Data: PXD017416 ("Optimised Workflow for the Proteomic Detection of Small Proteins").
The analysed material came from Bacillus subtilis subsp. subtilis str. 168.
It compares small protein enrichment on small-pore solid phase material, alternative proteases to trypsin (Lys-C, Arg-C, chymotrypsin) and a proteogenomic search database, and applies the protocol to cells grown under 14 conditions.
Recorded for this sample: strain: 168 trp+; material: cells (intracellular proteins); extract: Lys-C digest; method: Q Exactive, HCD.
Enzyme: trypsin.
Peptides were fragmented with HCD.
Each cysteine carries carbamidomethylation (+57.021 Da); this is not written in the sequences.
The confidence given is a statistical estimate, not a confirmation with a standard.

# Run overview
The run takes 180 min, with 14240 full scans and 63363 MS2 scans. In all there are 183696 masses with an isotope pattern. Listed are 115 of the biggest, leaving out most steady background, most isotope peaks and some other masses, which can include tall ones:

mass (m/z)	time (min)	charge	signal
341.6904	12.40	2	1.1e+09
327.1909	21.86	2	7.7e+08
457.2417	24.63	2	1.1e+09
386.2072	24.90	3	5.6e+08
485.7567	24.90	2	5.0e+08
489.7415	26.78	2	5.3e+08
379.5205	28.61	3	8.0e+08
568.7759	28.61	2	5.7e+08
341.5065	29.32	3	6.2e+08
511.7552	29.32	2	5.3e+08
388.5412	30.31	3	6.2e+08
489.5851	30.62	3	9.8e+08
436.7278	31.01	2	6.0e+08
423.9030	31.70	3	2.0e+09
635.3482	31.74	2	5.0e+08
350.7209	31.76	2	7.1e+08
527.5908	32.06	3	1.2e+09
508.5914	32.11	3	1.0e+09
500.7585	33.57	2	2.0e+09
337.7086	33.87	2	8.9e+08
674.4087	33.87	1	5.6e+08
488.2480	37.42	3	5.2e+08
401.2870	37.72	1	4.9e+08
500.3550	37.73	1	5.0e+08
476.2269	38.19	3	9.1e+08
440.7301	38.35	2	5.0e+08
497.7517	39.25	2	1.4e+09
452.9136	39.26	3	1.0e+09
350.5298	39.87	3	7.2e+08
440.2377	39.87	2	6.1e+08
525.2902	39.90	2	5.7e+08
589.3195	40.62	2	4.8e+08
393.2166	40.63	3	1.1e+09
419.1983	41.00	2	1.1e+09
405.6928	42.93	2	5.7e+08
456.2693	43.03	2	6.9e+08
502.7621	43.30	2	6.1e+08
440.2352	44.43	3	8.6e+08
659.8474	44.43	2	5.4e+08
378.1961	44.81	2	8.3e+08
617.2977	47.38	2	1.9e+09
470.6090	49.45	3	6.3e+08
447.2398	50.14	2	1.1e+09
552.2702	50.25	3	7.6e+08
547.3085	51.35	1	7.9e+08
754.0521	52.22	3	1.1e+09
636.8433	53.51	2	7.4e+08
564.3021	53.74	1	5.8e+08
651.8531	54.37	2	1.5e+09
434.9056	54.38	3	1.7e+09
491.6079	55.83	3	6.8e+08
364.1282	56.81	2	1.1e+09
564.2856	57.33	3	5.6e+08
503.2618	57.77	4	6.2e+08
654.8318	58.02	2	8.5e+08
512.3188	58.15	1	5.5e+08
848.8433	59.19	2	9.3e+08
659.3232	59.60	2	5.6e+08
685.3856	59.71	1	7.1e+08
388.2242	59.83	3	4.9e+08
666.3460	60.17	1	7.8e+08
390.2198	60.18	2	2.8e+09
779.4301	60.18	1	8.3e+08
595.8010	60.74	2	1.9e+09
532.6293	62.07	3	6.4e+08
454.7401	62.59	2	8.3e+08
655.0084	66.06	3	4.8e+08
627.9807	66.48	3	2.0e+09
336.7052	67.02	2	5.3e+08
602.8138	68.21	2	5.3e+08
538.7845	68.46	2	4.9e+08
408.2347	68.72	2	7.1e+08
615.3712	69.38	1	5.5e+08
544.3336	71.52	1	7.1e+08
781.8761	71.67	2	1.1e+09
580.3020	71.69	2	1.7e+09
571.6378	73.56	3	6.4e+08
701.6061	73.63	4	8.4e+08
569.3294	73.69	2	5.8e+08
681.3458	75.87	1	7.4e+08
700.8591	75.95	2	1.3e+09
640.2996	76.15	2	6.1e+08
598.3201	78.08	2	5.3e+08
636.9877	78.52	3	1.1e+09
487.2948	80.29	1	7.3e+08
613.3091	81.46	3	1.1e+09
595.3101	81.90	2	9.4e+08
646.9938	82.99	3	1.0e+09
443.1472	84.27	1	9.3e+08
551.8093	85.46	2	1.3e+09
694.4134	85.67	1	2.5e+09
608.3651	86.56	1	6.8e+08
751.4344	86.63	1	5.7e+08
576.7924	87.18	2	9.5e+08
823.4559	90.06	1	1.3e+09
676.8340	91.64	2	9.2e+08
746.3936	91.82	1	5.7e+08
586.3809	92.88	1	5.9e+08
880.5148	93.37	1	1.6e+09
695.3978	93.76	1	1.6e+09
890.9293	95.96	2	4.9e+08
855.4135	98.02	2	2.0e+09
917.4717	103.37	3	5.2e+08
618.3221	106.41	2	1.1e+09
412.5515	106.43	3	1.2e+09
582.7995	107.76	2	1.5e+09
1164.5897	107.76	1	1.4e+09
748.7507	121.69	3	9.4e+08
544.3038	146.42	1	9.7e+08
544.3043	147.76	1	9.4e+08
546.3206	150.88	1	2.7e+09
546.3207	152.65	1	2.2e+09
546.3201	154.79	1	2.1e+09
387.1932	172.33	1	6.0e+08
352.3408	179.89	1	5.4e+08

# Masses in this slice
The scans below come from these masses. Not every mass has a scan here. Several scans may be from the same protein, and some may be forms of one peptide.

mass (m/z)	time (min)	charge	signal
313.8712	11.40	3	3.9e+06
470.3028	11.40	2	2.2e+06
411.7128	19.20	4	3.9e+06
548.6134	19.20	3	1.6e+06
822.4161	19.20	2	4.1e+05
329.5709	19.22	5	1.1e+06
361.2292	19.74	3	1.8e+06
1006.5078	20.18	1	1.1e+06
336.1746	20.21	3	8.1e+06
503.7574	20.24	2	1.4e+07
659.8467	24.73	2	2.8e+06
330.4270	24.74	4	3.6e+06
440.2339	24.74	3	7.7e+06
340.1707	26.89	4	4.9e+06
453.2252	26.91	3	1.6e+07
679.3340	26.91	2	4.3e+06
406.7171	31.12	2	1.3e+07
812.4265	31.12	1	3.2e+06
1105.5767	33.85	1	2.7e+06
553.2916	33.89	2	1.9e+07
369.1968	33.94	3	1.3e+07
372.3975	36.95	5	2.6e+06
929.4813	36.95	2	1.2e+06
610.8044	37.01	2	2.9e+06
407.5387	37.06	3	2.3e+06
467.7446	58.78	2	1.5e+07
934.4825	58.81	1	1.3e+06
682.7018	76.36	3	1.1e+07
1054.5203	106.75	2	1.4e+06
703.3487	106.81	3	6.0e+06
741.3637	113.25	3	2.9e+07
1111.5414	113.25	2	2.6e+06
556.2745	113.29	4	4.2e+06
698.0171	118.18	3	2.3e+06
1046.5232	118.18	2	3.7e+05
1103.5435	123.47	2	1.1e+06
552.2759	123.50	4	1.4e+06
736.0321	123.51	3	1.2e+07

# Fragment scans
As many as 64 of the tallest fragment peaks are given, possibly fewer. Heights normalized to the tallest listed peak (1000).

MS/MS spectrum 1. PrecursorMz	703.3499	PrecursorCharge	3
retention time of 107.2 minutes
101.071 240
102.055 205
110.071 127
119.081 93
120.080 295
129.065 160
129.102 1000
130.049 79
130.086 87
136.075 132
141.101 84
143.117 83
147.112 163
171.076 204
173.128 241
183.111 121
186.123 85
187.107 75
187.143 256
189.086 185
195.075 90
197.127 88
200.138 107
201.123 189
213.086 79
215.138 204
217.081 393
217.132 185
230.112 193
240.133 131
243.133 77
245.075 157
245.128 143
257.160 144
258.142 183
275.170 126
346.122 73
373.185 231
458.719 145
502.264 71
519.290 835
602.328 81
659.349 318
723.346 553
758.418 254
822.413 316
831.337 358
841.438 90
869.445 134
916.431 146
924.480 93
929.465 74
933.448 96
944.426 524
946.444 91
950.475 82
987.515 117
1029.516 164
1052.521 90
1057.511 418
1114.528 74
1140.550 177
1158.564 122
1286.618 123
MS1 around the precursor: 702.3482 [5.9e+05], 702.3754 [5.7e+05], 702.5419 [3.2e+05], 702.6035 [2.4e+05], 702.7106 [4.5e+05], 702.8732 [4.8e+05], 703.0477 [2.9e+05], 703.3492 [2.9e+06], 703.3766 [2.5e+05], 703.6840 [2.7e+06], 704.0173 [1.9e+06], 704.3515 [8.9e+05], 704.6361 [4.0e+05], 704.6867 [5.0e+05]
ID: TDEEARELLTQVGM[+15.9949]PFQK
Confidence in the match: very strong
Annotated peaks: Q immonium = 101.071, E immonium = 102.055, F immonium = 120.080, y1-H2O = 129.102, y1-NH3 = 130.086, y1 = 147.112, internal LT-CO = 187.143, a2 = 189.086, internal LT-H2O = 197.127, internal LT = 215.138, b2 = 217.081, internal PF-CO = 217.132, internal TQ = 230.112, internal EL = 243.133, internal DE = 245.075, internal PF = 245.128, y2-H2O = 257.160, y2-NH3 = 258.142, y2 = 275.170, b3 = 346.122, internal PFQ = 373.185, y4-NH3 = 502.264, y4 = 519.290, y5-CH4SO = 602.328, y6-CH4SO = 659.349, y6 = 723.346, y7-CH4SO = 758.418, y7 = 822.413, b7 = 831.337, a8 = 916.431, y8-NH3 = 933.448, b8 = 944.426, y8 = 950.475, y9-CH4SO = 987.515, a9 = 1029.516, b9 = 1057.511, b10-H2O = 1140.550, b10 = 1158.564, b11 = 1286.618

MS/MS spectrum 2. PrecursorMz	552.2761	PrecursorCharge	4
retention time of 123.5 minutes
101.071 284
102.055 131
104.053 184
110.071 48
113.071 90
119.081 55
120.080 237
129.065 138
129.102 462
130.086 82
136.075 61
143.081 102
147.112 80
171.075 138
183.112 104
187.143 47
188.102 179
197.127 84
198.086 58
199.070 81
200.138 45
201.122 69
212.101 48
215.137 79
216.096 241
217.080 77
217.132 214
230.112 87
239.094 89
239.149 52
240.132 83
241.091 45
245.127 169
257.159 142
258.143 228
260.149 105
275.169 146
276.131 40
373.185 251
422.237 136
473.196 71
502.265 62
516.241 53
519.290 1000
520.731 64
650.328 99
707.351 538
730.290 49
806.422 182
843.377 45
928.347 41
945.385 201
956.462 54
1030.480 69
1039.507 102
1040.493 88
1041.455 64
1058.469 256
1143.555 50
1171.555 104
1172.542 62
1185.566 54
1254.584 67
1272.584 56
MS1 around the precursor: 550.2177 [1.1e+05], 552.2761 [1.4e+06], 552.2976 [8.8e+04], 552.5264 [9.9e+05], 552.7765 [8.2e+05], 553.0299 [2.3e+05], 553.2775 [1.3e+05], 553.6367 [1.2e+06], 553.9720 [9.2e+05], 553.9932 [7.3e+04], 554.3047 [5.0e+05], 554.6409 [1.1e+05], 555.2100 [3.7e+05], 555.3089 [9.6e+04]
Against scan 1, the neutral mass is about 98.05 Da heavier. The peaks in common include that scan's y1, y2 and y4.
ID: NTDEEARELLTQVGMPFQK
Confidence in the match: very strong
Annotated peaks: Q immonium = 101.071, E immonium = 102.055, M immonium = 104.053, F immonium = 120.080, y1-H2O = 129.102, y1-NH3 = 130.086, y1 = 147.112, internal LT-CO = 187.143, a2 = 188.102, internal LT-H2O = 197.127, b2-H2O = 198.086, b2-NH3 = 199.070, internal TQ-H2O = 212.101, internal LT = 215.137, b2 = 216.096, internal TD = 217.080, internal PF-CO = 217.132, internal TQ = 230.112, internal PF = 245.127, y2-H2O = 257.159, y2-NH3 = 258.143, y4²⁺ = 260.149, y2 = 275.169, internal FQ = 276.131, internal PFQ = 373.185, y3 = 422.237, b8²⁺ = 473.196, y4-NH3 = 502.265, y4 = 519.290, b9-H2O²⁺ = 520.731, y5 = 650.328, y6 = 707.351, y7 = 806.422, b8 = 945.385, b18²⁺ = 1030.480, b9 = 1058.469, a10 = 1143.555, b10 = 1171.555, b11-H2O = 1254.584

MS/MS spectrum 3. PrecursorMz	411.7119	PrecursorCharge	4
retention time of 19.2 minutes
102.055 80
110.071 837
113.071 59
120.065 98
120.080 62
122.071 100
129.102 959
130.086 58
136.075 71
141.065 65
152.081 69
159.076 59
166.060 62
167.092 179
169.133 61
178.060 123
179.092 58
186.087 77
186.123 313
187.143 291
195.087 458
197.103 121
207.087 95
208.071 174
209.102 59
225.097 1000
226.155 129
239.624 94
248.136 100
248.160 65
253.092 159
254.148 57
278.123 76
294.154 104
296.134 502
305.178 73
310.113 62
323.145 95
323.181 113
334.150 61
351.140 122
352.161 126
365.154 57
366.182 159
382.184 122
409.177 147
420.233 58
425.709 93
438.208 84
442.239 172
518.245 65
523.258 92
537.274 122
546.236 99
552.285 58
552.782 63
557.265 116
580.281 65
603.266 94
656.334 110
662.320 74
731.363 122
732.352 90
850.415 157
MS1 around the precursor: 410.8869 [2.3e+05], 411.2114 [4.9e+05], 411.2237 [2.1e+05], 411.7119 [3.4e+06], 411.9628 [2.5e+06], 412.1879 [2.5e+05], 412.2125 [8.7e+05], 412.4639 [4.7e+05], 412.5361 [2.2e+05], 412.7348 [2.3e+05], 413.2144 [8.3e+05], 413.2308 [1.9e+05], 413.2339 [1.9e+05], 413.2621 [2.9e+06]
ID: SHANIGTIGHVDHGKT
Confidence in the match: very strong
Annotated peaks: y1-H2O = 102.055, H immonium = 110.071, y1 = 120.065, a2 = 197.103, b2-H2O = 207.087, b2 = 225.097, y2 = 248.160, b3-H2O = 278.123, internal GHV = 294.154, b3 = 296.134, y3 = 305.178, internal DHG = 310.113, internal HAN = 323.145, internal HGK = 323.181, internal HVD = 352.161, y8²⁺ = 425.709, internal DHGK = 438.208, y4 = 442.239, b5 = 523.258, y11-H2O²⁺ = 552.285, y11-H2O²⁺+i = 552.782, y5 = 557.265, b6 = 580.281, y6 = 656.334, y8 = 850.415

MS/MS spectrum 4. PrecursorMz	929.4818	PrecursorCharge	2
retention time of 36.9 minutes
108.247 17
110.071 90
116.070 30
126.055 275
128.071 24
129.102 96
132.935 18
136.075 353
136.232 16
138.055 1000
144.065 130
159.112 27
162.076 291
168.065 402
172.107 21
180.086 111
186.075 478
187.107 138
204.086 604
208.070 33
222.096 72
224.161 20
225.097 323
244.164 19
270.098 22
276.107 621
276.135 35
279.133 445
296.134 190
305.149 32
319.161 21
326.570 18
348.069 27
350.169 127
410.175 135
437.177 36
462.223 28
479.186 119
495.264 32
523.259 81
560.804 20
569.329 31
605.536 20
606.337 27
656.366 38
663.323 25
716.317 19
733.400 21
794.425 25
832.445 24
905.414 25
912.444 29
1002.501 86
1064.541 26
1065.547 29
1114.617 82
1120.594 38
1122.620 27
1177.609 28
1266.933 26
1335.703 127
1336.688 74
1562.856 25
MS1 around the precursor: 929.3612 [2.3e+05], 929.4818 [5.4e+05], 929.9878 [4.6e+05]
Against scan 3, this peptide measures about 214.13 Da heavier. Shared peaks include that scan's b2, b3 and b5. Moved by the same mass: scan 3's b6 to 794.425 (b8 here), y4 to 656.366 (y6 here), y8 to 1064.541 (y10 here).
ID: SHANIGTIGHVDHGKTTL
Confidence in the match: strong
Annotated peaks: H immonium = 110.071, b2 = 225.097, b3 = 296.134, b4 = 410.175, y9-H2O²⁺ = 495.264, b5 = 523.259, y6 = 656.366, b7-H2O = 663.323, b8 = 794.425, y10 = 1064.541, y10+i = 1065.547, y11 = 1177.609, y13 = 1335.703, y15 = 1562.856

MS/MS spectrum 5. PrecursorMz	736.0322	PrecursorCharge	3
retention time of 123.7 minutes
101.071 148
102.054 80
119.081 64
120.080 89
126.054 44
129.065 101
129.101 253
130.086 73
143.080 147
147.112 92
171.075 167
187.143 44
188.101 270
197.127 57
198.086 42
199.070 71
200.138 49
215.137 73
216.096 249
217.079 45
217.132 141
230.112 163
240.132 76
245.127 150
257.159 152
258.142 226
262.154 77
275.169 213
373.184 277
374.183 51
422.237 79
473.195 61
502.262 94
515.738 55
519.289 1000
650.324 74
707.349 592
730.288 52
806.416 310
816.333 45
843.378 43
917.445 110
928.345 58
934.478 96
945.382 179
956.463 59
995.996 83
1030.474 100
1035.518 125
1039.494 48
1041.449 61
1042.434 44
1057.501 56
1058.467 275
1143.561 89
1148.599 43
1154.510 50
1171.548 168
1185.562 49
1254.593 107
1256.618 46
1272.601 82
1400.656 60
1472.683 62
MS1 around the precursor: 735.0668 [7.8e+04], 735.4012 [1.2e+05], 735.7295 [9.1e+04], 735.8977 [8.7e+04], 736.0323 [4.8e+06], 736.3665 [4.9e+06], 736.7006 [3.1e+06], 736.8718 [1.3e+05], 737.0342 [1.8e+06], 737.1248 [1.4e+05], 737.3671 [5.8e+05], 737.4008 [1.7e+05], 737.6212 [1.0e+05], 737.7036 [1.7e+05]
Same neutral mass as scan 2, in a different charge state and at about the same time. Recurring here: that scan's b18²⁺, y1, y2, y3, y4, y5, y6 and y7.
ID: NTDEEARELLTQVGMPFQK
Confidence in the match: very strong
Annotated peaks: Q immonium = 101.071, E immonium = 102.054, F immonium = 120.080, y1-H2O = 129.101, y1-NH3 = 130.086, y1 = 147.112, internal LT-CO = 187.143, a2 = 188.101, internal LT-H2O = 197.127, b2-H2O = 198.086, b2-NH3 = 199.070, internal LT = 215.137, b2 = 216.096, internal TD = 217.079, internal PF-CO = 217.132, internal TQ = 230.112, internal PF = 245.127, y2-H2O = 257.159, y2-NH3 = 258.142, y2 = 275.169, internal PFQ = 373.184, y3 = 422.237, b8²⁺ = 473.195, y4-NH3 = 502.262, y4 = 519.289, y5 = 650.324, y6 = 707.349, y7 = 806.416, b7 = 816.333, y8-NH3 = 917.445, y8 = 934.478, b8 = 945.382, y17²⁺ = 995.996, b18²⁺ = 1030.474, y9 = 1035.518, b9-NH3 = 1041.449, b9 = 1058.467, a10 = 1143.561, y10 = 1148.599, b10 = 1171.548, b11-H2O = 1254.593, b11 = 1272.601, b12 = 1400.656

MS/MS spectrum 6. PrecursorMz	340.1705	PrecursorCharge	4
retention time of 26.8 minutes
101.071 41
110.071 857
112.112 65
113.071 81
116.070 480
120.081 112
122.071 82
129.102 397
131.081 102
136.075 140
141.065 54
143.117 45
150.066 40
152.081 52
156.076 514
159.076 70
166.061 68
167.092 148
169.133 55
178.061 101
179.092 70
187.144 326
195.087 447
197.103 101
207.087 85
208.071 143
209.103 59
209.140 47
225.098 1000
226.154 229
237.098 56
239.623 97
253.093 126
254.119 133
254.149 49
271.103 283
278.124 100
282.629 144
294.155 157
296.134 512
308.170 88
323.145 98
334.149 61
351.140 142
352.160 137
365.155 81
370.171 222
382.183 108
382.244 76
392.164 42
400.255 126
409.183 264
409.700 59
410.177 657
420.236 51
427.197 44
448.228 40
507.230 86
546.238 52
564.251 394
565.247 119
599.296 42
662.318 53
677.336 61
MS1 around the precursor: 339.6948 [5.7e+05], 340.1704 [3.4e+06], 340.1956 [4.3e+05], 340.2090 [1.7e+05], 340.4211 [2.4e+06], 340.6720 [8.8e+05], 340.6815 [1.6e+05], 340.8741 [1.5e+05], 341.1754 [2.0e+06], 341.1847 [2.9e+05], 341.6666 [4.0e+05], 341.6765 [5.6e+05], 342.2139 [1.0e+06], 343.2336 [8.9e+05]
Relative to scan 3, the neutral mass is about 286.17 Da lighter. Shared peaks include scan 3's b2 and b3. Shifted by that mass, divided by the ion's charge: scan 3's y4 to 156.076 (y1 here), y5 to 271.103 (y2 here), y6 to 370.171 (y3 here), y8 to 564.251 (y5 here), y8²⁺ to 282.629 (y5²⁺ here).
ID: SHANIGTIGHVDH
Confidence in the match: very strong
Annotated peaks: H immonium = 110.071, internal GT-CO = 131.081, internal GT-H2O = 141.065, y1 = 156.076, internal GT = 159.076, internal GH-CO = 167.092, internal GH = 195.087, a2 = 197.103, b2-H2O = 207.087, internal HA = 209.103, b2 = 225.098, y2-H2O = 253.093, y4²⁺ = 254.119, y2 = 271.103, b3-H2O = 278.124, y5²⁺ = 282.629, internal GHV = 294.155, b3 = 296.134, internal IGH = 308.170, internal HAN = 323.145, y3-H2O = 352.160, y3 = 370.171, a4 = 382.183, b4-H2O = 392.164, internal GHVD = 409.183, b4 = 410.177, y4 = 507.230, y5-H2O = 546.238, y5 = 564.251, y6 = 677.336

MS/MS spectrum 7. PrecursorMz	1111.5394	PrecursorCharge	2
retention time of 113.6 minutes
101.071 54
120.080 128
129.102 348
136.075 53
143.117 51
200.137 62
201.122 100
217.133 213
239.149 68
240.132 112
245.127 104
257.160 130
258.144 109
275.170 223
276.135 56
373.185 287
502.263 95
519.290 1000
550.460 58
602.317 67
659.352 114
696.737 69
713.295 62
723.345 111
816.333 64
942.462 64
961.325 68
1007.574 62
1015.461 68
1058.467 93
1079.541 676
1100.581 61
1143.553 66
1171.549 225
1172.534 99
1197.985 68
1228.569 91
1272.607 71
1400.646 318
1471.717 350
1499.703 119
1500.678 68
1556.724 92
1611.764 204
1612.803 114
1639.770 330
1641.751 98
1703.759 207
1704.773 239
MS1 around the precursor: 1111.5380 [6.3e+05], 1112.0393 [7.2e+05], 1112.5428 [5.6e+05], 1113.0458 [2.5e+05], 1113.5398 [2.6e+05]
Compared with scan 2, the neutral mass is about 15.99 Da heavier. Shared peaks include scan 2's b9, b10, y2 and y4. Moved by the same mass: that scan's y6 to 723.345.
ID: NTDEEARELLTQVGM[+15.9949]PFQK
Confidence in the match: very strong
Annotated peaks: Q immonium = 101.071, F immonium = 120.080, y1-H2O = 129.102, y2-H2O = 257.160, y2-NH3 = 258.144, y2 = 275.170, internal PFQ = 373.185, y4-NH3 = 502.263, y4 = 519.290, y6 = 723.345, b7 = 816.333, b9 = 1058.467, a10 = 1143.553, b10 = 1171.549, b11 = 1272.607, b12 = 1400.646, a13 = 1471.717, b13 = 1499.703, b14 = 1556.724, b15-CH4SO = 1639.770, b15 = 1703.759, b15+i = 1704.773

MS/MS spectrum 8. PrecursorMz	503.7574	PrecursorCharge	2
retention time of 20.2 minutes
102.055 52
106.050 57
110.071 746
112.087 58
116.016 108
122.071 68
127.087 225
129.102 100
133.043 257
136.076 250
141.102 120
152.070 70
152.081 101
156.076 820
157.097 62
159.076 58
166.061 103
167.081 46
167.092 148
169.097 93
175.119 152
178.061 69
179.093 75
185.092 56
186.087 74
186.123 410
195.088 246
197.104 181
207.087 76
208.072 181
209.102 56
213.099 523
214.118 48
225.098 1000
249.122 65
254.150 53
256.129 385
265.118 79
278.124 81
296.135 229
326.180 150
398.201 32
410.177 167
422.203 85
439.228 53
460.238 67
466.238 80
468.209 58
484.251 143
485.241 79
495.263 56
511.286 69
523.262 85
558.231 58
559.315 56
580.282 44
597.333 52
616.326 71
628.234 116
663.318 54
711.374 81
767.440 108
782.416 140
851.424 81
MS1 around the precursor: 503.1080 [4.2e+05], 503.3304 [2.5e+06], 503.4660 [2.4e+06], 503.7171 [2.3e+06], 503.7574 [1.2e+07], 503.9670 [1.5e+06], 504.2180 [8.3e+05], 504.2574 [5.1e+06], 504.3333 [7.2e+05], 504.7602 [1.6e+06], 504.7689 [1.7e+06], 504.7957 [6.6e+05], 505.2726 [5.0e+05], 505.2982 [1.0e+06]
Relative to scan 6, this peptide measures about 351.15 Da lighter. Recurring here: scan 6's b2, b3, b4 and y1. Moved by the same mass: scan 6's y5 to 213.099 (y2 here), y6 to 326.180 (y3 here).
ID: SHANIGTIGH
Confidence in the match: very strong
Annotated peaks: H immonium = 110.071, y1 = 156.076, internal GT = 159.076, internal AN = 186.087, y2-H2O = 195.088, a2 = 197.104, b2-H2O = 207.087, internal HA = 209.102, y2 = 213.099, b2 = 225.098, b3-H2O = 278.124, b3 = 296.135, y3 = 326.180, b4 = 410.177, y9²⁺ = 460.238, y5-H2O = 466.238, y5 = 484.251, a5 = 495.263, b5 = 523.262, b6 = 580.282, y6 = 597.333, b7-H2O = 663.318, y7 = 711.374, y8 = 782.416

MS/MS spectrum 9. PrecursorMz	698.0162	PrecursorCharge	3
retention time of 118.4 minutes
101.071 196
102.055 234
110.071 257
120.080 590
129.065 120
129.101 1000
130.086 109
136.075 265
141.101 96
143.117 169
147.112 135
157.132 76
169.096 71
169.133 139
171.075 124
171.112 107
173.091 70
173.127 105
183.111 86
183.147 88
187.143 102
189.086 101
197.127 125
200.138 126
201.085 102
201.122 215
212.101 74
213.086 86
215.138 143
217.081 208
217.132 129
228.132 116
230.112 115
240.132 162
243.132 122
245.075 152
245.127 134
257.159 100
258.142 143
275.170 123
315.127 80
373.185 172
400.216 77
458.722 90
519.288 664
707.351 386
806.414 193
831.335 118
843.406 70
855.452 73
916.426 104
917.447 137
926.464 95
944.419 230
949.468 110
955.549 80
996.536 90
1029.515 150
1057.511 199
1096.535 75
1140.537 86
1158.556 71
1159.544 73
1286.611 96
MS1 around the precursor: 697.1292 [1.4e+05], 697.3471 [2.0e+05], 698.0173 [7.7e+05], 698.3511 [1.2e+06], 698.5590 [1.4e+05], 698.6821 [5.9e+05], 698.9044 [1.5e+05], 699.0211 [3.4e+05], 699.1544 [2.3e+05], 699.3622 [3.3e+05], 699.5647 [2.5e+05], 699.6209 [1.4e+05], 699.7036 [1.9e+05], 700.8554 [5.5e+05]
Relative to scan 1, the neutral mass is about 16.00 Da lighter. Shared peaks include scan 1's b7, b8, b9, b10, b11, y1, y2 and y4. Moved by the same mass: scan 1's y6 to 707.351, y7 to 806.414.
ID: TDEEARELLTQVGMPFQK
Confidence in the match: very strong
Annotated peaks: Q immonium = 101.071, E immonium = 102.055, F immonium = 120.080, y1-H2O = 129.101, y1-NH3 = 130.086, y1 = 147.112, a2 = 189.086, b2 = 217.081, y2-H2O = 257.159, y2-NH3 = 258.142, y2 = 275.170, internal PFQ = 373.185, y4 = 519.288, y6 = 707.351, y7 = 806.414, b7 = 831.335, a8 = 916.426, y8-NH3 = 917.447, b8 = 944.419, a9 = 1029.515, b9 = 1057.511, b10-H2O = 1140.537, b10 = 1158.556, b11 = 1286.611

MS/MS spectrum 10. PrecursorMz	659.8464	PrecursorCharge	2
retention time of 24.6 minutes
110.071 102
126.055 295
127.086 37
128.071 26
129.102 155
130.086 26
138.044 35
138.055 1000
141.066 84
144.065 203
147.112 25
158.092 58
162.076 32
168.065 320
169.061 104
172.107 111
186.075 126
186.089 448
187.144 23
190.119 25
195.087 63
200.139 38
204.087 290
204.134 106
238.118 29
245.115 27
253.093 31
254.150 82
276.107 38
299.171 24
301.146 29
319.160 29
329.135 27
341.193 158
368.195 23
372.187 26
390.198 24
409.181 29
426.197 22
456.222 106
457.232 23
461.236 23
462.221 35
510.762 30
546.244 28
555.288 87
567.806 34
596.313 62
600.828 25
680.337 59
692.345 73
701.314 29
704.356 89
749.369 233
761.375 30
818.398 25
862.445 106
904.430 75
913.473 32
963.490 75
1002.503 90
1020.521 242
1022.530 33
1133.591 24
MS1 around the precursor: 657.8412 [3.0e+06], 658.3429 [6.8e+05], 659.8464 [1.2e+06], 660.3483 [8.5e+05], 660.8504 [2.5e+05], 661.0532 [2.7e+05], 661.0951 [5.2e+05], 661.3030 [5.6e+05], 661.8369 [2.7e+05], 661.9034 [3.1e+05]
ID: ANIGTIGHVDHGK
Confidence in the match: very strong
Annotated peaks: H immonium = 110.071, y1-H2O = 129.102, y1-NH3 = 130.086, y1 = 147.112, a2 = 158.092, b2-NH3 = 169.061, b2 = 186.089, y2 = 204.134, b3 = 299.171, y3 = 341.193, internal GHVD = 409.181, y4 = 456.222, b5 = 457.232, y10²⁺ = 510.762, y5 = 555.288, y6 = 692.345, y7 = 749.369, y8 = 862.445, y9 = 963.490, y10-H2O = 1002.503, y10 = 1020.521, y11 = 1133.591

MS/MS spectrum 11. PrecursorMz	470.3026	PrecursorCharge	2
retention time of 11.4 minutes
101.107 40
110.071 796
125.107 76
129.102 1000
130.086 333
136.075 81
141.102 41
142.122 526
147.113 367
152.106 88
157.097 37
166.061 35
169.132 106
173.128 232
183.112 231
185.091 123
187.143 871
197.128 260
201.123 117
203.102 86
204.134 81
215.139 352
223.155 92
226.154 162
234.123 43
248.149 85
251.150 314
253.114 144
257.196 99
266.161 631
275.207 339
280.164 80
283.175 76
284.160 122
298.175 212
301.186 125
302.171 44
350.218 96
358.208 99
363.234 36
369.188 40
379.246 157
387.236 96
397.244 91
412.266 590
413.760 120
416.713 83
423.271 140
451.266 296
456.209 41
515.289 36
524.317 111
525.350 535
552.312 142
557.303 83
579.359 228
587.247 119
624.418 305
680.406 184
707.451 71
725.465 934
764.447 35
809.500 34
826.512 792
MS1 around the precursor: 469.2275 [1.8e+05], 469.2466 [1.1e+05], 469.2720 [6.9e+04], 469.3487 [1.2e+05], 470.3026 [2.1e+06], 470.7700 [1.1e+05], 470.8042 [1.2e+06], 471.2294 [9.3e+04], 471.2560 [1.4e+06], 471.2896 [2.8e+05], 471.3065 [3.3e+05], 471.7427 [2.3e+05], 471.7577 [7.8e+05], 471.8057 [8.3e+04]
ID: ITTVLHKK
Confidence in the match: very strong
Annotated peaks: K immonium = 101.107, H immonium = 110.071, y1-H2O = 129.102, y1-NH3 = 130.086, y1 = 147.113, internal TV-CO = 173.128, internal TV-H2O = 183.112, internal TT-H2O = 185.091, a2 = 187.143, b2-H2O = 197.128, internal TV = 201.123, internal TT = 203.102, b2 = 215.139, internal LH-CO = 223.155, internal LH = 251.150, y2-H2O = 257.196, internal HK = 266.161, y2 = 275.207, internal TTV-H2O = 284.160, b3-H2O = 298.175, internal TTV = 302.171, internal VLH = 350.218, y6²⁺ = 363.234, internal LHK = 379.246, y3 = 412.266, y7²⁺ = 413.760, internal TVLH = 451.266, y4 = 525.350, y5 = 624.418, y6-H2O = 707.451, y6 = 725.465, y7 = 826.512

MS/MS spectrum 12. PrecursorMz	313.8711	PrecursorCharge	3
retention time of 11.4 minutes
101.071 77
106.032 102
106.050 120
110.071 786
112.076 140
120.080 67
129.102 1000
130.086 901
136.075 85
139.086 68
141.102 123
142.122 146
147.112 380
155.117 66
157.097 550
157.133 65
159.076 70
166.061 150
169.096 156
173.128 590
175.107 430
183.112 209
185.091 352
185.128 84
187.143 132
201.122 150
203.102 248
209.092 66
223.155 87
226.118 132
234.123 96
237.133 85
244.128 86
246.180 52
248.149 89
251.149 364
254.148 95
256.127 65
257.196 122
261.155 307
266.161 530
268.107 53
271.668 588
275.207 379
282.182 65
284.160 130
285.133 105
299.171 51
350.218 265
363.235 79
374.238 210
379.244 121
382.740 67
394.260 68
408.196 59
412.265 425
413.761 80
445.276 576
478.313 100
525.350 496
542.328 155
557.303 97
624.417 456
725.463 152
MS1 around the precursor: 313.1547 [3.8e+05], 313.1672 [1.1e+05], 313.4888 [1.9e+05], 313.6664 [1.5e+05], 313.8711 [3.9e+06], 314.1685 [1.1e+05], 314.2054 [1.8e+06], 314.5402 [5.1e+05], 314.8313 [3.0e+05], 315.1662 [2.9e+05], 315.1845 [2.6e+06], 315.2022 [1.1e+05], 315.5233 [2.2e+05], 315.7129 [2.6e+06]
The same neutral mass as scan 11, in a different charge state and at about the same time. Shared peaks include scan 11's y1, y2, y3, y4, y5, y6, y6²⁺ and y7²⁺.
ID: ITTVLHKK
Confidence in the match: very strong
Annotated peaks: H immonium = 110.071, y1-H2O = 129.102, y1-NH3 = 130.086, y1 = 147.112, a2 = 187.143, y2-H2O = 257.196, y2 = 275.207, internal VLH = 350.218, y6²⁺ = 363.235, internal LHK = 379.244, y3 = 412.265, y7²⁺ = 413.761, internal VLHK = 478.313, y4 = 525.350, y5 = 624.417, y6 = 725.463

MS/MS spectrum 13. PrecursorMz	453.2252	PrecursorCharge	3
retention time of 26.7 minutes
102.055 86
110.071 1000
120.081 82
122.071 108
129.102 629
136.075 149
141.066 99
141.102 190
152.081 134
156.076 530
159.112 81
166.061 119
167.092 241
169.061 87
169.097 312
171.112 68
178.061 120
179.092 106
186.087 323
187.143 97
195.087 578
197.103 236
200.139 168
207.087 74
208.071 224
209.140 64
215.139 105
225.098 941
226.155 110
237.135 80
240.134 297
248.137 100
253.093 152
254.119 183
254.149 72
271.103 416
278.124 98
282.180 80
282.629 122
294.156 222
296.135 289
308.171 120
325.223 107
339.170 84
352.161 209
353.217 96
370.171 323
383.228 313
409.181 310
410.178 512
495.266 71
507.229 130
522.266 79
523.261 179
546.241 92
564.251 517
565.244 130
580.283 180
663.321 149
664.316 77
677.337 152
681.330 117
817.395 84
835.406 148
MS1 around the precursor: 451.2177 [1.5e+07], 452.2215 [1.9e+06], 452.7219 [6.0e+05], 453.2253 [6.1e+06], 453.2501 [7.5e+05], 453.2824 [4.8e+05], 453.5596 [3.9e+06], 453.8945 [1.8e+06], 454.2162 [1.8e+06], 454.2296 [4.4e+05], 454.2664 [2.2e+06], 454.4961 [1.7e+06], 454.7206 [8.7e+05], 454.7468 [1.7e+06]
The same neutral mass as scan 6, at another charge and at about the same time. Shared peaks include scan 6's y1, y2, y3, y4, y4²⁺, y5, y5²⁺ and y6.
ID: SHANIGTIGHVDH
Confidence in the match: very strong
Annotated peaks: H immonium = 110.071, y1 = 156.076, internal GH-CO = 167.092, internal IG = 171.112, internal AN = 186.087, internal TI-CO = 187.143, internal GH = 195.087, a2 = 197.103, b2-H2O = 207.087, internal HV-CO = 209.140, internal TI = 215.139, b2 = 225.098, internal HV = 237.135, y2-H2O = 253.093, y4²⁺ = 254.119, y2 = 271.103, b3-H2O = 278.124, y5²⁺ = 282.629, internal GHV = 294.156, b3 = 296.135, internal IGH = 308.171, y6²⁺ = 339.170, y3-H2O = 352.161, y3 = 370.171, internal GHVD = 409.181, b4 = 410.178, a5 = 495.266, y4 = 507.229, b5 = 523.261, y5-H2O = 546.241, y5 = 564.251, b6 = 580.283, b7-H2O = 663.321, y6 = 677.337, b7 = 681.330, y8-H2O = 817.395, y8 = 835.406

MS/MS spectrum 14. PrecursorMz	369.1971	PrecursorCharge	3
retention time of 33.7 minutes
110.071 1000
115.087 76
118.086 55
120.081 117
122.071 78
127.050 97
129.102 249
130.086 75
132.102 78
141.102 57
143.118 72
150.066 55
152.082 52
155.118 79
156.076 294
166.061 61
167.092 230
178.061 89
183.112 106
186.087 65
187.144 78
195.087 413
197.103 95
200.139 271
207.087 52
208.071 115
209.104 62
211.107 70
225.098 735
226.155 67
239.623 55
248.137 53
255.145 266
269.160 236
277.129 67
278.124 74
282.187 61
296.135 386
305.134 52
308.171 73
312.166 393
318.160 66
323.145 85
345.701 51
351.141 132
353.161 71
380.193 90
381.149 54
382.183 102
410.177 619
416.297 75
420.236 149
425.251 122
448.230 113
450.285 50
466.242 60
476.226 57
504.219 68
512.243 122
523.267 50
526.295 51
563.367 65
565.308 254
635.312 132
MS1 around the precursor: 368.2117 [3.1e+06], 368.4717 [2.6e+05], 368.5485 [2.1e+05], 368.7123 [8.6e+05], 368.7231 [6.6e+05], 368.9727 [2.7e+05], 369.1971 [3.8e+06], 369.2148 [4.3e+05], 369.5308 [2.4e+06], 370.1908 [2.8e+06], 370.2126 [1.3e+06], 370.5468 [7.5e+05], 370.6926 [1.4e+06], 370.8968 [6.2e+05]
Relative to scan 8, the neutral mass is about 99.07 Da heavier. The peaks in common include scan 8's b2, b3, b4 and b5. Shifted by that mass: that scan's y1 to 255.145 (y2 here), y2 to 312.166 (y3 here), y3 to 425.251 (y4 here).
ID: SHANIGTIGHV
Confidence in the match: very strong
Annotated peaks: H immonium = 110.071, y1 = 118.086, internal GH-CO = 167.092, internal AN = 186.087, internal GH = 195.087, a2 = 197.103, b2-H2O = 207.087, internal HA = 209.104, b2 = 225.098, y2 = 255.145, b3-H2O = 278.124, b3 = 296.135, internal IGH = 308.171, y3 = 312.166, internal HAN = 323.145, a4 = 382.183, b4 = 410.177, y4 = 425.251, b5 = 523.267, y5 = 526.295, y6-H2O = 565.308

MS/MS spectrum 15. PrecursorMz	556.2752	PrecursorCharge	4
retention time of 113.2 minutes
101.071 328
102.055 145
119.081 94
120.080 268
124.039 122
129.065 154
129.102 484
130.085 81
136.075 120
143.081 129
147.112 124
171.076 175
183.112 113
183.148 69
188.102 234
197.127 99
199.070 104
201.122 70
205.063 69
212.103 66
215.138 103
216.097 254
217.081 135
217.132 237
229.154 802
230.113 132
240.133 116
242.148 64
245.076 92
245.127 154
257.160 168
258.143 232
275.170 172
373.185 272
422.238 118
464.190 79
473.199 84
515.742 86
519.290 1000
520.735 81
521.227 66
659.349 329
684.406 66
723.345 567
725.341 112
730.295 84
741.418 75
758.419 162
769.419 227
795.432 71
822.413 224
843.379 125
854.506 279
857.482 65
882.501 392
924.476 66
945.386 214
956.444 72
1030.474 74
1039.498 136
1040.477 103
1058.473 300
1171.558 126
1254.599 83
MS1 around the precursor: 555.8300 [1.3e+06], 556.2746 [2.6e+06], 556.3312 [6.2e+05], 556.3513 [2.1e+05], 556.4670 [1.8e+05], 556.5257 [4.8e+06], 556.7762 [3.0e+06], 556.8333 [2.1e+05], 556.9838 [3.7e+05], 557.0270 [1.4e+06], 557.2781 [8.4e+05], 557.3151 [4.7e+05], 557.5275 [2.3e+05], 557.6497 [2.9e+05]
Same neutral mass as scan 7, in a different charge state and at about the same time. The peaks in common include scan 7's b9, b10, y2, y4 and y6.
ID: NTDEEARELLTQVGM[+15.9949]PFQK
Confidence in the match: very strong
Annotated peaks: Q immonium = 101.071, E immonium = 102.055, F immonium = 120.080, y1-H2O = 129.102, y1-NH3 = 130.085, y1 = 147.112, a2 = 188.102, internal LT-H2O = 197.127, b2-NH3 = 199.070, internal GM[+15.9949] = 205.063, internal TQ-H2O = 212.103, internal LT = 215.138, b2 = 216.097, internal TD = 217.081, internal PF-CO = 217.132, internal TQ = 230.113, internal DE = 245.076, internal PF = 245.127, y2-H2O = 257.160, y2-NH3 = 258.143, y2 = 275.170, internal PFQ = 373.185, y3 = 422.238, b8-H2O²⁺ = 464.190, b8²⁺ = 473.199, y4 = 519.290, b9-H2O²⁺ = 520.735, b9-NH3²⁺ = 521.227, y6-CH4SO = 659.349, y6 = 723.345, y7-CH4SO = 758.419, y7 = 822.413, b8 = 945.386, a9 = 1030.474, b9 = 1058.473, b10 = 1171.558, b11-H2O = 1254.599

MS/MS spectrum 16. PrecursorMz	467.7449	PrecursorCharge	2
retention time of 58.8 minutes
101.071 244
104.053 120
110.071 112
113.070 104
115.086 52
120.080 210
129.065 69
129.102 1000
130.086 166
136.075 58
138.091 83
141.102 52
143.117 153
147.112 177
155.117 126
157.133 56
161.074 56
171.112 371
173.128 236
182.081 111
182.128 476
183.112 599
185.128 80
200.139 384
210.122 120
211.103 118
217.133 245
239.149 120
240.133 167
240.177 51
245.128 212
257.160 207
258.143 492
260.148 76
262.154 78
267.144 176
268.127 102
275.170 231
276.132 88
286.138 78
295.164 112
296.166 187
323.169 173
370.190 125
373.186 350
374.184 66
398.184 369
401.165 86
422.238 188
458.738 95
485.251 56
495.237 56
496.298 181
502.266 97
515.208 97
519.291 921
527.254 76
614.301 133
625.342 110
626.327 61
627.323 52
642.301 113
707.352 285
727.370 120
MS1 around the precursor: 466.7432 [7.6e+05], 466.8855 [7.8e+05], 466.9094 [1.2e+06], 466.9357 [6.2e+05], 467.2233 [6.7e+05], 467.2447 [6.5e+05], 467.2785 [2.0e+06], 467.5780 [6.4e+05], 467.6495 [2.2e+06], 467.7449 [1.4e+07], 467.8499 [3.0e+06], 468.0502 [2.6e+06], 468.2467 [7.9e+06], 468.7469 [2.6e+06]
Relative to scan 9, the neutral mass is about 1157.55 Da lighter. Recurring here: that scan's y1, y2, y4 and y6.
ID: QVGMPFQK
Confidence in the match: very strong
Annotated peaks: a1 = 101.071, M immonium = 104.053, F immonium = 120.080, y1-H2O = 129.102, y1-NH3 = 130.086, y1 = 147.112, a2 = 200.139, b2-H2O = 210.122, internal PF-CO = 217.133, internal PF = 245.128, a3 = 257.160, y2-NH3 = 258.143, y4²⁺ = 260.148, b3-H2O = 267.144, b3-NH3 = 268.127, y2 = 275.170, internal FQ = 276.132, internal PFQ = 373.186, b4-H2O = 398.184, y3 = 422.238, parent-H2O²⁺ = 458.738, b5-H2O = 495.237, y4-NH3 = 502.266, y4 = 519.291, b6-H2O = 642.301, y6 = 707.352

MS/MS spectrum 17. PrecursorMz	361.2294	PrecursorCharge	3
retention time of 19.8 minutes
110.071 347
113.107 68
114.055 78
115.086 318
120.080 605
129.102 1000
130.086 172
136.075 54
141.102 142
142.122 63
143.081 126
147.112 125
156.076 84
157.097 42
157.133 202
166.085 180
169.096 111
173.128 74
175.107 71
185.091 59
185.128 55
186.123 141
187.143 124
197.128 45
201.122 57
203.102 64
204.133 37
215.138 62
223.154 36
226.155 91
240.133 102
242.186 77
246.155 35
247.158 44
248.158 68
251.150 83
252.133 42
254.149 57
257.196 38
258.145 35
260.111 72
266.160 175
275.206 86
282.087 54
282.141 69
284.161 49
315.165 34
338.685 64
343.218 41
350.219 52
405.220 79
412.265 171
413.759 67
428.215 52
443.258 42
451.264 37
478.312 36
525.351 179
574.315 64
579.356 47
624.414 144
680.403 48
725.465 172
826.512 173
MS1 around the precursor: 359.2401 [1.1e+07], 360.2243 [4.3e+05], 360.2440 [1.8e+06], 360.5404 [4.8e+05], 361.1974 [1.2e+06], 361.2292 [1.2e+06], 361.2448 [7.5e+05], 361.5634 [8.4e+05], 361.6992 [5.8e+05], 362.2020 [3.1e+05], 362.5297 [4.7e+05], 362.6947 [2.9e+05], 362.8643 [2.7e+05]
Compared with scan 12, this peptide measures about 142.07 Da heavier. Recurring here: that scan's y1, y2, y3, y4, y5, y6 and y7²⁺.
ID: AAITTVLHKK
Confidence in the match: very strong
Annotated peaks: H immonium = 110.071, a2 = 115.086, y1-H2O = 129.102, y1-NH3 = 130.086, b2 = 143.081, y1 = 147.112, y2-H2O = 257.196, y2 = 275.206, internal VLH = 350.219, y3 = 412.265, y7²⁺ = 413.759, internal TVLH = 451.264, internal VLHK = 478.312, y4 = 525.351, y5 = 624.414, y6 = 725.465, y7 = 826.512

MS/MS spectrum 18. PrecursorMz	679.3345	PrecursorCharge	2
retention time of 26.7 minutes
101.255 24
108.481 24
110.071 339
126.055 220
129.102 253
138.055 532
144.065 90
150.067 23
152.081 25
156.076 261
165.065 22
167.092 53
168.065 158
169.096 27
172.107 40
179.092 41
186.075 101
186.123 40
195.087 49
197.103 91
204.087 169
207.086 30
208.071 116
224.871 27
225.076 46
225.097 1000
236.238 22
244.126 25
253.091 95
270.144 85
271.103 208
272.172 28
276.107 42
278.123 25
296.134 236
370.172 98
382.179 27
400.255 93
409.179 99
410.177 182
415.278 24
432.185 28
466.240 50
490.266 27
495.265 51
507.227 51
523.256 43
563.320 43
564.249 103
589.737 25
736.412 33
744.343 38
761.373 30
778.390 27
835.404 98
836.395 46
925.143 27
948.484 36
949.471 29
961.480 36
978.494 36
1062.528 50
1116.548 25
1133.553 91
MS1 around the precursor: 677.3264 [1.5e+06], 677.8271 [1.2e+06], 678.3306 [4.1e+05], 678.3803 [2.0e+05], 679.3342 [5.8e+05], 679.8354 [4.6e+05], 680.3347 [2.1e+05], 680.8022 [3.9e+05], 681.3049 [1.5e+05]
The same neutral mass as scan 13, in a different charge state and at about the same time. Shared peaks include that scan's b4, b5, y1, y2, y3, y4, y5 and y8.
ID: SHANIGTIGHVDH
Confidence in the match: very strong
Annotated peaks: H immonium = 110.071, y1 = 156.076, internal GH-CO = 167.092, internal GH = 195.087, a2 = 197.103, b2-H2O = 207.086, b2 = 225.097, y2-H2O = 253.091, y2 = 271.103, b3-H2O = 278.123, b3 = 296.134, y3 = 370.172, a4 = 382.179, internal GHVD = 409.179, b4 = 410.177, a5 = 495.265, y4 = 507.227, b5 = 523.256, y5 = 564.249, y7 = 778.390, y8 = 835.404, y9 = 948.484, y10 = 1062.528, y11-NH3 = 1116.548, y11 = 1133.553

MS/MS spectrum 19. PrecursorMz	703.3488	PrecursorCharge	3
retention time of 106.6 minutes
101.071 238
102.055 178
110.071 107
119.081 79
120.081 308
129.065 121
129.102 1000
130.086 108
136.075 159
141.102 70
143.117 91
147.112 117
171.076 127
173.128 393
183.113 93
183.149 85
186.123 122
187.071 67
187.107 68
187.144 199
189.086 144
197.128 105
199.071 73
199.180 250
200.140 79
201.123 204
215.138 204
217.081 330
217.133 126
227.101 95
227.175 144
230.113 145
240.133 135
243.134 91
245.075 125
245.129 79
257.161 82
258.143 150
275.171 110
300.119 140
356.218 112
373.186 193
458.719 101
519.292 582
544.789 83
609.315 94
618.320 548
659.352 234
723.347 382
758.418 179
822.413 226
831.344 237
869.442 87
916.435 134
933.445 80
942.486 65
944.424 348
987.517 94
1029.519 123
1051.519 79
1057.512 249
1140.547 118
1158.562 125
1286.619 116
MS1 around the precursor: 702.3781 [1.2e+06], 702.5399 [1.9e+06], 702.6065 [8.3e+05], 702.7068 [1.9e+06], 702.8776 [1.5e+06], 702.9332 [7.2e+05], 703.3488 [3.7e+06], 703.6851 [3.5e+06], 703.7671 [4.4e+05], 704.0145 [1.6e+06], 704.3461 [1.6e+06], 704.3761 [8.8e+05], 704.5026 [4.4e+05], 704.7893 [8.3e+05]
Same precursor as scan 1. The peaks in common include scan 1's b9, b10, b11, y1, y2, y4, y6 and y7.
ID: TDEEARELLTQVGM[+15.9949]PFQK
Confidence in the match: very strong
Annotated peaks: Q immonium = 101.071, E immonium = 102.055, F immonium = 120.081, y1-H2O = 129.102, y1-NH3 = 130.086, y1 = 147.112, a2 = 189.086, b2-H2O = 199.071, b2 = 217.081, y2-H2O = 257.161, y2-NH3 = 258.143, y2 = 275.171, internal ELL = 356.218, internal PFQ = 373.186, y4 = 519.292, y6-CH4SO = 659.352, y6 = 723.347, y7-CH4SO = 758.418, y7 = 822.413, b7 = 831.344, a8 = 916.435, y8-NH3 = 933.445, b8 = 944.424, y9-CH4SO = 987.517, a9 = 1029.519, y9 = 1051.519, b9 = 1057.512, b10-H2O = 1140.547, b10 = 1158.562, b11 = 1286.619

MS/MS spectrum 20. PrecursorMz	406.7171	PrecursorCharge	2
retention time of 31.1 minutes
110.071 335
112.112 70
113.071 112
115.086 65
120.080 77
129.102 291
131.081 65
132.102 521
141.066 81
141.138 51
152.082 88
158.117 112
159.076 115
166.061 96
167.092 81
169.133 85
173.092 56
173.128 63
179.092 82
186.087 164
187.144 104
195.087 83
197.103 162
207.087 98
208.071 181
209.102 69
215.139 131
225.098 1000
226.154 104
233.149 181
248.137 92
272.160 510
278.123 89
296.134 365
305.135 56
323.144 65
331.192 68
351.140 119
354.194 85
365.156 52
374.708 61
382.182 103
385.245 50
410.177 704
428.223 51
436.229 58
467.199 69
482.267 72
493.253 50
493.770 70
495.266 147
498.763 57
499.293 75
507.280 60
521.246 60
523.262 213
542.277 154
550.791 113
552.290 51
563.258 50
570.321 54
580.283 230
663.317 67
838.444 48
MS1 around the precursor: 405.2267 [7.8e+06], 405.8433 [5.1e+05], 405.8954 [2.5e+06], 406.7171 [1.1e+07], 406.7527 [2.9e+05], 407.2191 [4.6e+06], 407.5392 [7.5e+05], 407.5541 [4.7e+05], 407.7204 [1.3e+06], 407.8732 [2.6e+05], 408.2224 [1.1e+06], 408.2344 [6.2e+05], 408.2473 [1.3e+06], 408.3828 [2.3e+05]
Against scan 8, this peptide measures about 194.08 Da lighter. The peaks in common include scan 8's b2, b3, b4, b5 and b6. Shifted by that mass: scan 8's y3 to 132.102 (y1 here).
ID: SHANIGTI
Confidence in the match: very strong
Annotated peaks: H immonium = 110.071, internal GT-CO = 131.081, y1 = 132.102, internal GT-H2O = 141.066, internal GT = 159.076, internal AN = 186.087, a2 = 197.103, b2-H2O = 207.087, internal HA = 209.102, y2-H2O = 215.139, b2 = 225.098, y2 = 233.149, y3-H2O = 272.160, b3-H2O = 278.123, b3 = 296.134, internal HAN = 323.144, y7-H2O²⁺ = 354.194, a4 = 382.182, y4-H2O = 385.245, b4 = 410.177, internal HANI = 436.229, a5 = 495.266, b5 = 523.262, a6 = 552.290, b6-NH3 = 563.258, y6-H2O = 570.321, b6 = 580.283, b7-H2O = 663.317

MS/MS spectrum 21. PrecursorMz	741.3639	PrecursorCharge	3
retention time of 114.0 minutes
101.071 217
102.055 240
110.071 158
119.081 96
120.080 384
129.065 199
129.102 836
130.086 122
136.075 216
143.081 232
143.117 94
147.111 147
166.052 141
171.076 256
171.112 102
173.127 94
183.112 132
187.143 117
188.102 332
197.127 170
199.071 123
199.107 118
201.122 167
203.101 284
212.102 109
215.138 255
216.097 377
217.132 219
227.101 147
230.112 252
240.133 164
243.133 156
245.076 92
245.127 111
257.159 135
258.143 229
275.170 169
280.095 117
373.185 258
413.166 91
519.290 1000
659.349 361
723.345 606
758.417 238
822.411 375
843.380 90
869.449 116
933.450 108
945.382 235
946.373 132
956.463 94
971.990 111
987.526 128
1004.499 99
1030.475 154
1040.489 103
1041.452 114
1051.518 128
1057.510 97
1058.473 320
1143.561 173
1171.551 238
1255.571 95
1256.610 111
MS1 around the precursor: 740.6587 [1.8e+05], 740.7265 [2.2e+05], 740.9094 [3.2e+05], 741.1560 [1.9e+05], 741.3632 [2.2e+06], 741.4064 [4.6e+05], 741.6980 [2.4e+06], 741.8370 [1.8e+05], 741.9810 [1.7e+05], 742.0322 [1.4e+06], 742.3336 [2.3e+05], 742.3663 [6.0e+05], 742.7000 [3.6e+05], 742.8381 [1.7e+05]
Same neutral mass as scan 15, at another charge. Recurring here: that scan's b8, b9, b10, y1, y2, y4, y6 and y7.
ID: NTDEEARELLTQVGM[+15.9949]PFQK
Confidence in the match: very strong
Annotated peaks: Q immonium = 101.071, E immonium = 102.055, F immonium = 120.080, y1-H2O = 129.102, y1-NH3 = 130.086, y1 = 147.111, a2 = 188.102, b2-NH3 = 199.071, b2 = 216.097, y2-H2O = 257.159, y2-NH3 = 258.143, y2 = 275.170, internal PFQ = 373.185, y4 = 519.290, y6-CH4SO = 659.349, y6 = 723.345, y7-CH4SO = 758.417, y7 = 822.411, b15-H2O²⁺ = 843.380, y8-NH3 = 933.450, b8 = 945.382, y9-CH4SO = 987.526, a9 = 1030.475, b9-NH3 = 1041.452, y9 = 1051.518, b9 = 1058.473, a10 = 1143.561, b10 = 1171.551, b11-NH3 = 1255.571

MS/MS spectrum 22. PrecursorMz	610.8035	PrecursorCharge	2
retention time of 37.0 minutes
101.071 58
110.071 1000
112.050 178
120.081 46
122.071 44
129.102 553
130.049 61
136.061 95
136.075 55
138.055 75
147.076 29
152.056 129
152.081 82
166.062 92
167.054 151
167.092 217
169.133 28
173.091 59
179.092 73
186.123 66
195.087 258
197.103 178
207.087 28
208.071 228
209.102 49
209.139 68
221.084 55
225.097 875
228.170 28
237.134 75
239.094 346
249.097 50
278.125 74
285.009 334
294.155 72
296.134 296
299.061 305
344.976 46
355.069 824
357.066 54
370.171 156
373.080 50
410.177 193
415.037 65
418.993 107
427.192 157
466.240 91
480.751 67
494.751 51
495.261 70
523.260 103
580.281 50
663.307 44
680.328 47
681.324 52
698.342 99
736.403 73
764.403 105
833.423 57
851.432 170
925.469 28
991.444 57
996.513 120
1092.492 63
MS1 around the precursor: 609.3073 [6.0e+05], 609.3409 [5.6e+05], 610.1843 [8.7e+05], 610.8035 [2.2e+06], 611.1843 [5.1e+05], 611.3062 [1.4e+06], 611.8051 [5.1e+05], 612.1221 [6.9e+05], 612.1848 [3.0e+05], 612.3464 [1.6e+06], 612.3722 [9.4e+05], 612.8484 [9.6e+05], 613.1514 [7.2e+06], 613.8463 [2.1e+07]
Compared with scan 14, the neutral mass is about 115.02 Da heavier. Shared peaks include that scan's b2, b3, b4 and b5. Moved by the same mass: scan 14's y2 to 370.171 (y3 here), y3 to 427.192 (y4 here).
ID: SHANIGTIGHVD
Confidence in the match: very strong
Annotated peaks: H immonium = 110.071, a2 = 197.103, b2-H2O = 207.087, b2 = 225.097, b3-H2O = 278.125, internal GHV = 294.155, b3 = 296.134, y3 = 370.171, b4 = 410.177, y4 = 427.192, b10²⁺ = 494.751, b5 = 523.260, b6 = 580.281, y7-H2O = 680.328, b7 = 681.324, y7 = 698.342, b9-H2O = 833.423, b9 = 851.432, y9 = 925.469, y10 = 996.513

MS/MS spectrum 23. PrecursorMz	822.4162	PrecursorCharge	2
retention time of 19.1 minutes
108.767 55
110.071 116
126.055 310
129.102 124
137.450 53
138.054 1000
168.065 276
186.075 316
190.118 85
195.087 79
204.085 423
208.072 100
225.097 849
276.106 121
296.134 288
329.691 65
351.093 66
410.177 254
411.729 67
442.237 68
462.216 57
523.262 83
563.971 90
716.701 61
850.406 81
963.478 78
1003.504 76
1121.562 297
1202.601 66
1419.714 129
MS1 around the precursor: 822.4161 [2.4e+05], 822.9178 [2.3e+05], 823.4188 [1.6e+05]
The same neutral mass as scan 3, in a different charge state and at about the same time. Shared peaks include scan 3's b2, b3, b5, y4 and y8.
ID: SHANIGTIGHVDHGKT
Confidence in the match: strong
Annotated peaks: H immonium = 110.071, b2 = 225.097, b3 = 296.134, b4 = 410.177, y4 = 442.237, b5 = 523.262, y8 = 850.406, y11 = 1121.562, b12 = 1202.601, y14 = 1419.714

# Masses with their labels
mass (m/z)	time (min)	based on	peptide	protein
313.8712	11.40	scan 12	ITTVLHKK	tuf
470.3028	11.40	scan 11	ITTVLHKK	tuf
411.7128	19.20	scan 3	SHANIGTIGHVDHGKT	tuf
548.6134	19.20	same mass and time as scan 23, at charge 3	SHANIGTIGHVDHGKT	tuf
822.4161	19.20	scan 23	SHANIGTIGHVDHGKT	tuf
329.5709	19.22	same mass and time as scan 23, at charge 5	SHANIGTIGHVDHGKT	tuf
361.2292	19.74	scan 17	AAITTVLHKK	tuf
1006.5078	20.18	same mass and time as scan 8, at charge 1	SHANIGTIGH	tuf
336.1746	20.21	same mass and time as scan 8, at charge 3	SHANIGTIGH	tuf
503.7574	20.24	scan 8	SHANIGTIGH	tuf
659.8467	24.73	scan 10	ANIGTIGHVDHGK	tuf
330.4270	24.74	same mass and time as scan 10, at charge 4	ANIGTIGHVDHGK	tuf
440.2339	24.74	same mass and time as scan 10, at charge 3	ANIGTIGHVDHGK	tuf
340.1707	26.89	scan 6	SHANIGTIGHVDH	tuf
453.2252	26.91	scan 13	SHANIGTIGHVDH	tuf
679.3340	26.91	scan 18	SHANIGTIGHVDH	tuf
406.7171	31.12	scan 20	SHANIGTI	tuf
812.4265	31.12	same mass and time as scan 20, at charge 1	SHANIGTI	tuf
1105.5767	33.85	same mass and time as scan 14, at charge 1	SHANIGTIGHV	tuf
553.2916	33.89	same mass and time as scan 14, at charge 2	SHANIGTIGHV	tuf
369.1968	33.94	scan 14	SHANIGTIGHV	tuf
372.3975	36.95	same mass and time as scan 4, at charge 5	SHANIGTIGHVDHGKTTL	tuf
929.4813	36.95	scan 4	SHANIGTIGHVDHGKTTL	tuf
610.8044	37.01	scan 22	SHANIGTIGHVD	tuf
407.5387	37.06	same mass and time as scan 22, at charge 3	SHANIGTIGHVD	tuf
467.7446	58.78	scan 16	QVGMPFQK	rplE
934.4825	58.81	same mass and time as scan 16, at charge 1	QVGMPFQK	rplE
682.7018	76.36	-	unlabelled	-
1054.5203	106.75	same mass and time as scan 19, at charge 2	TDEEARELLTQVGM[+15.9949]PFQK	rplE
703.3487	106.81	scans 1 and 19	TDEEARELLTQVGM[+15.9949]PFQK	rplE
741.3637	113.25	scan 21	NTDEEARELLTQVGM[+15.9949]PFQK	rplE
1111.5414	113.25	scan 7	NTDEEARELLTQVGM[+15.9949]PFQK	rplE
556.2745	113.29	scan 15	NTDEEARELLTQVGM[+15.9949]PFQK	rplE
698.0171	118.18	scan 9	TDEEARELLTQVGMPFQK	rplE
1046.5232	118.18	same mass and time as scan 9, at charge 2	TDEEARELLTQVGMPFQK	rplE
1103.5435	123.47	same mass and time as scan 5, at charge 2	NTDEEARELLTQVGMPFQK	rplE
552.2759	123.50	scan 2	NTDEEARELLTQVGMPFQK	rplE
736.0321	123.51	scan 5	NTDEEARELLTQVGMPFQK	rplE

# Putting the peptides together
- Scans 1, 2, 5, 7, 9, 15, 16, 19 and 21: 3 peptides of Large ribosomal subunit protein uL5 (rplE, P12877). These scans cover residues 161-179 of its 179 residues.
- Scans 3, 4, 6, 8, 10, 11, 12, 13, 14, 17, 18, 20, 22 and 23: 10 peptides of Elongation factor Tu (tuf, P33166). These scans cover residues 11-28 and 30-39 of its 396 residues.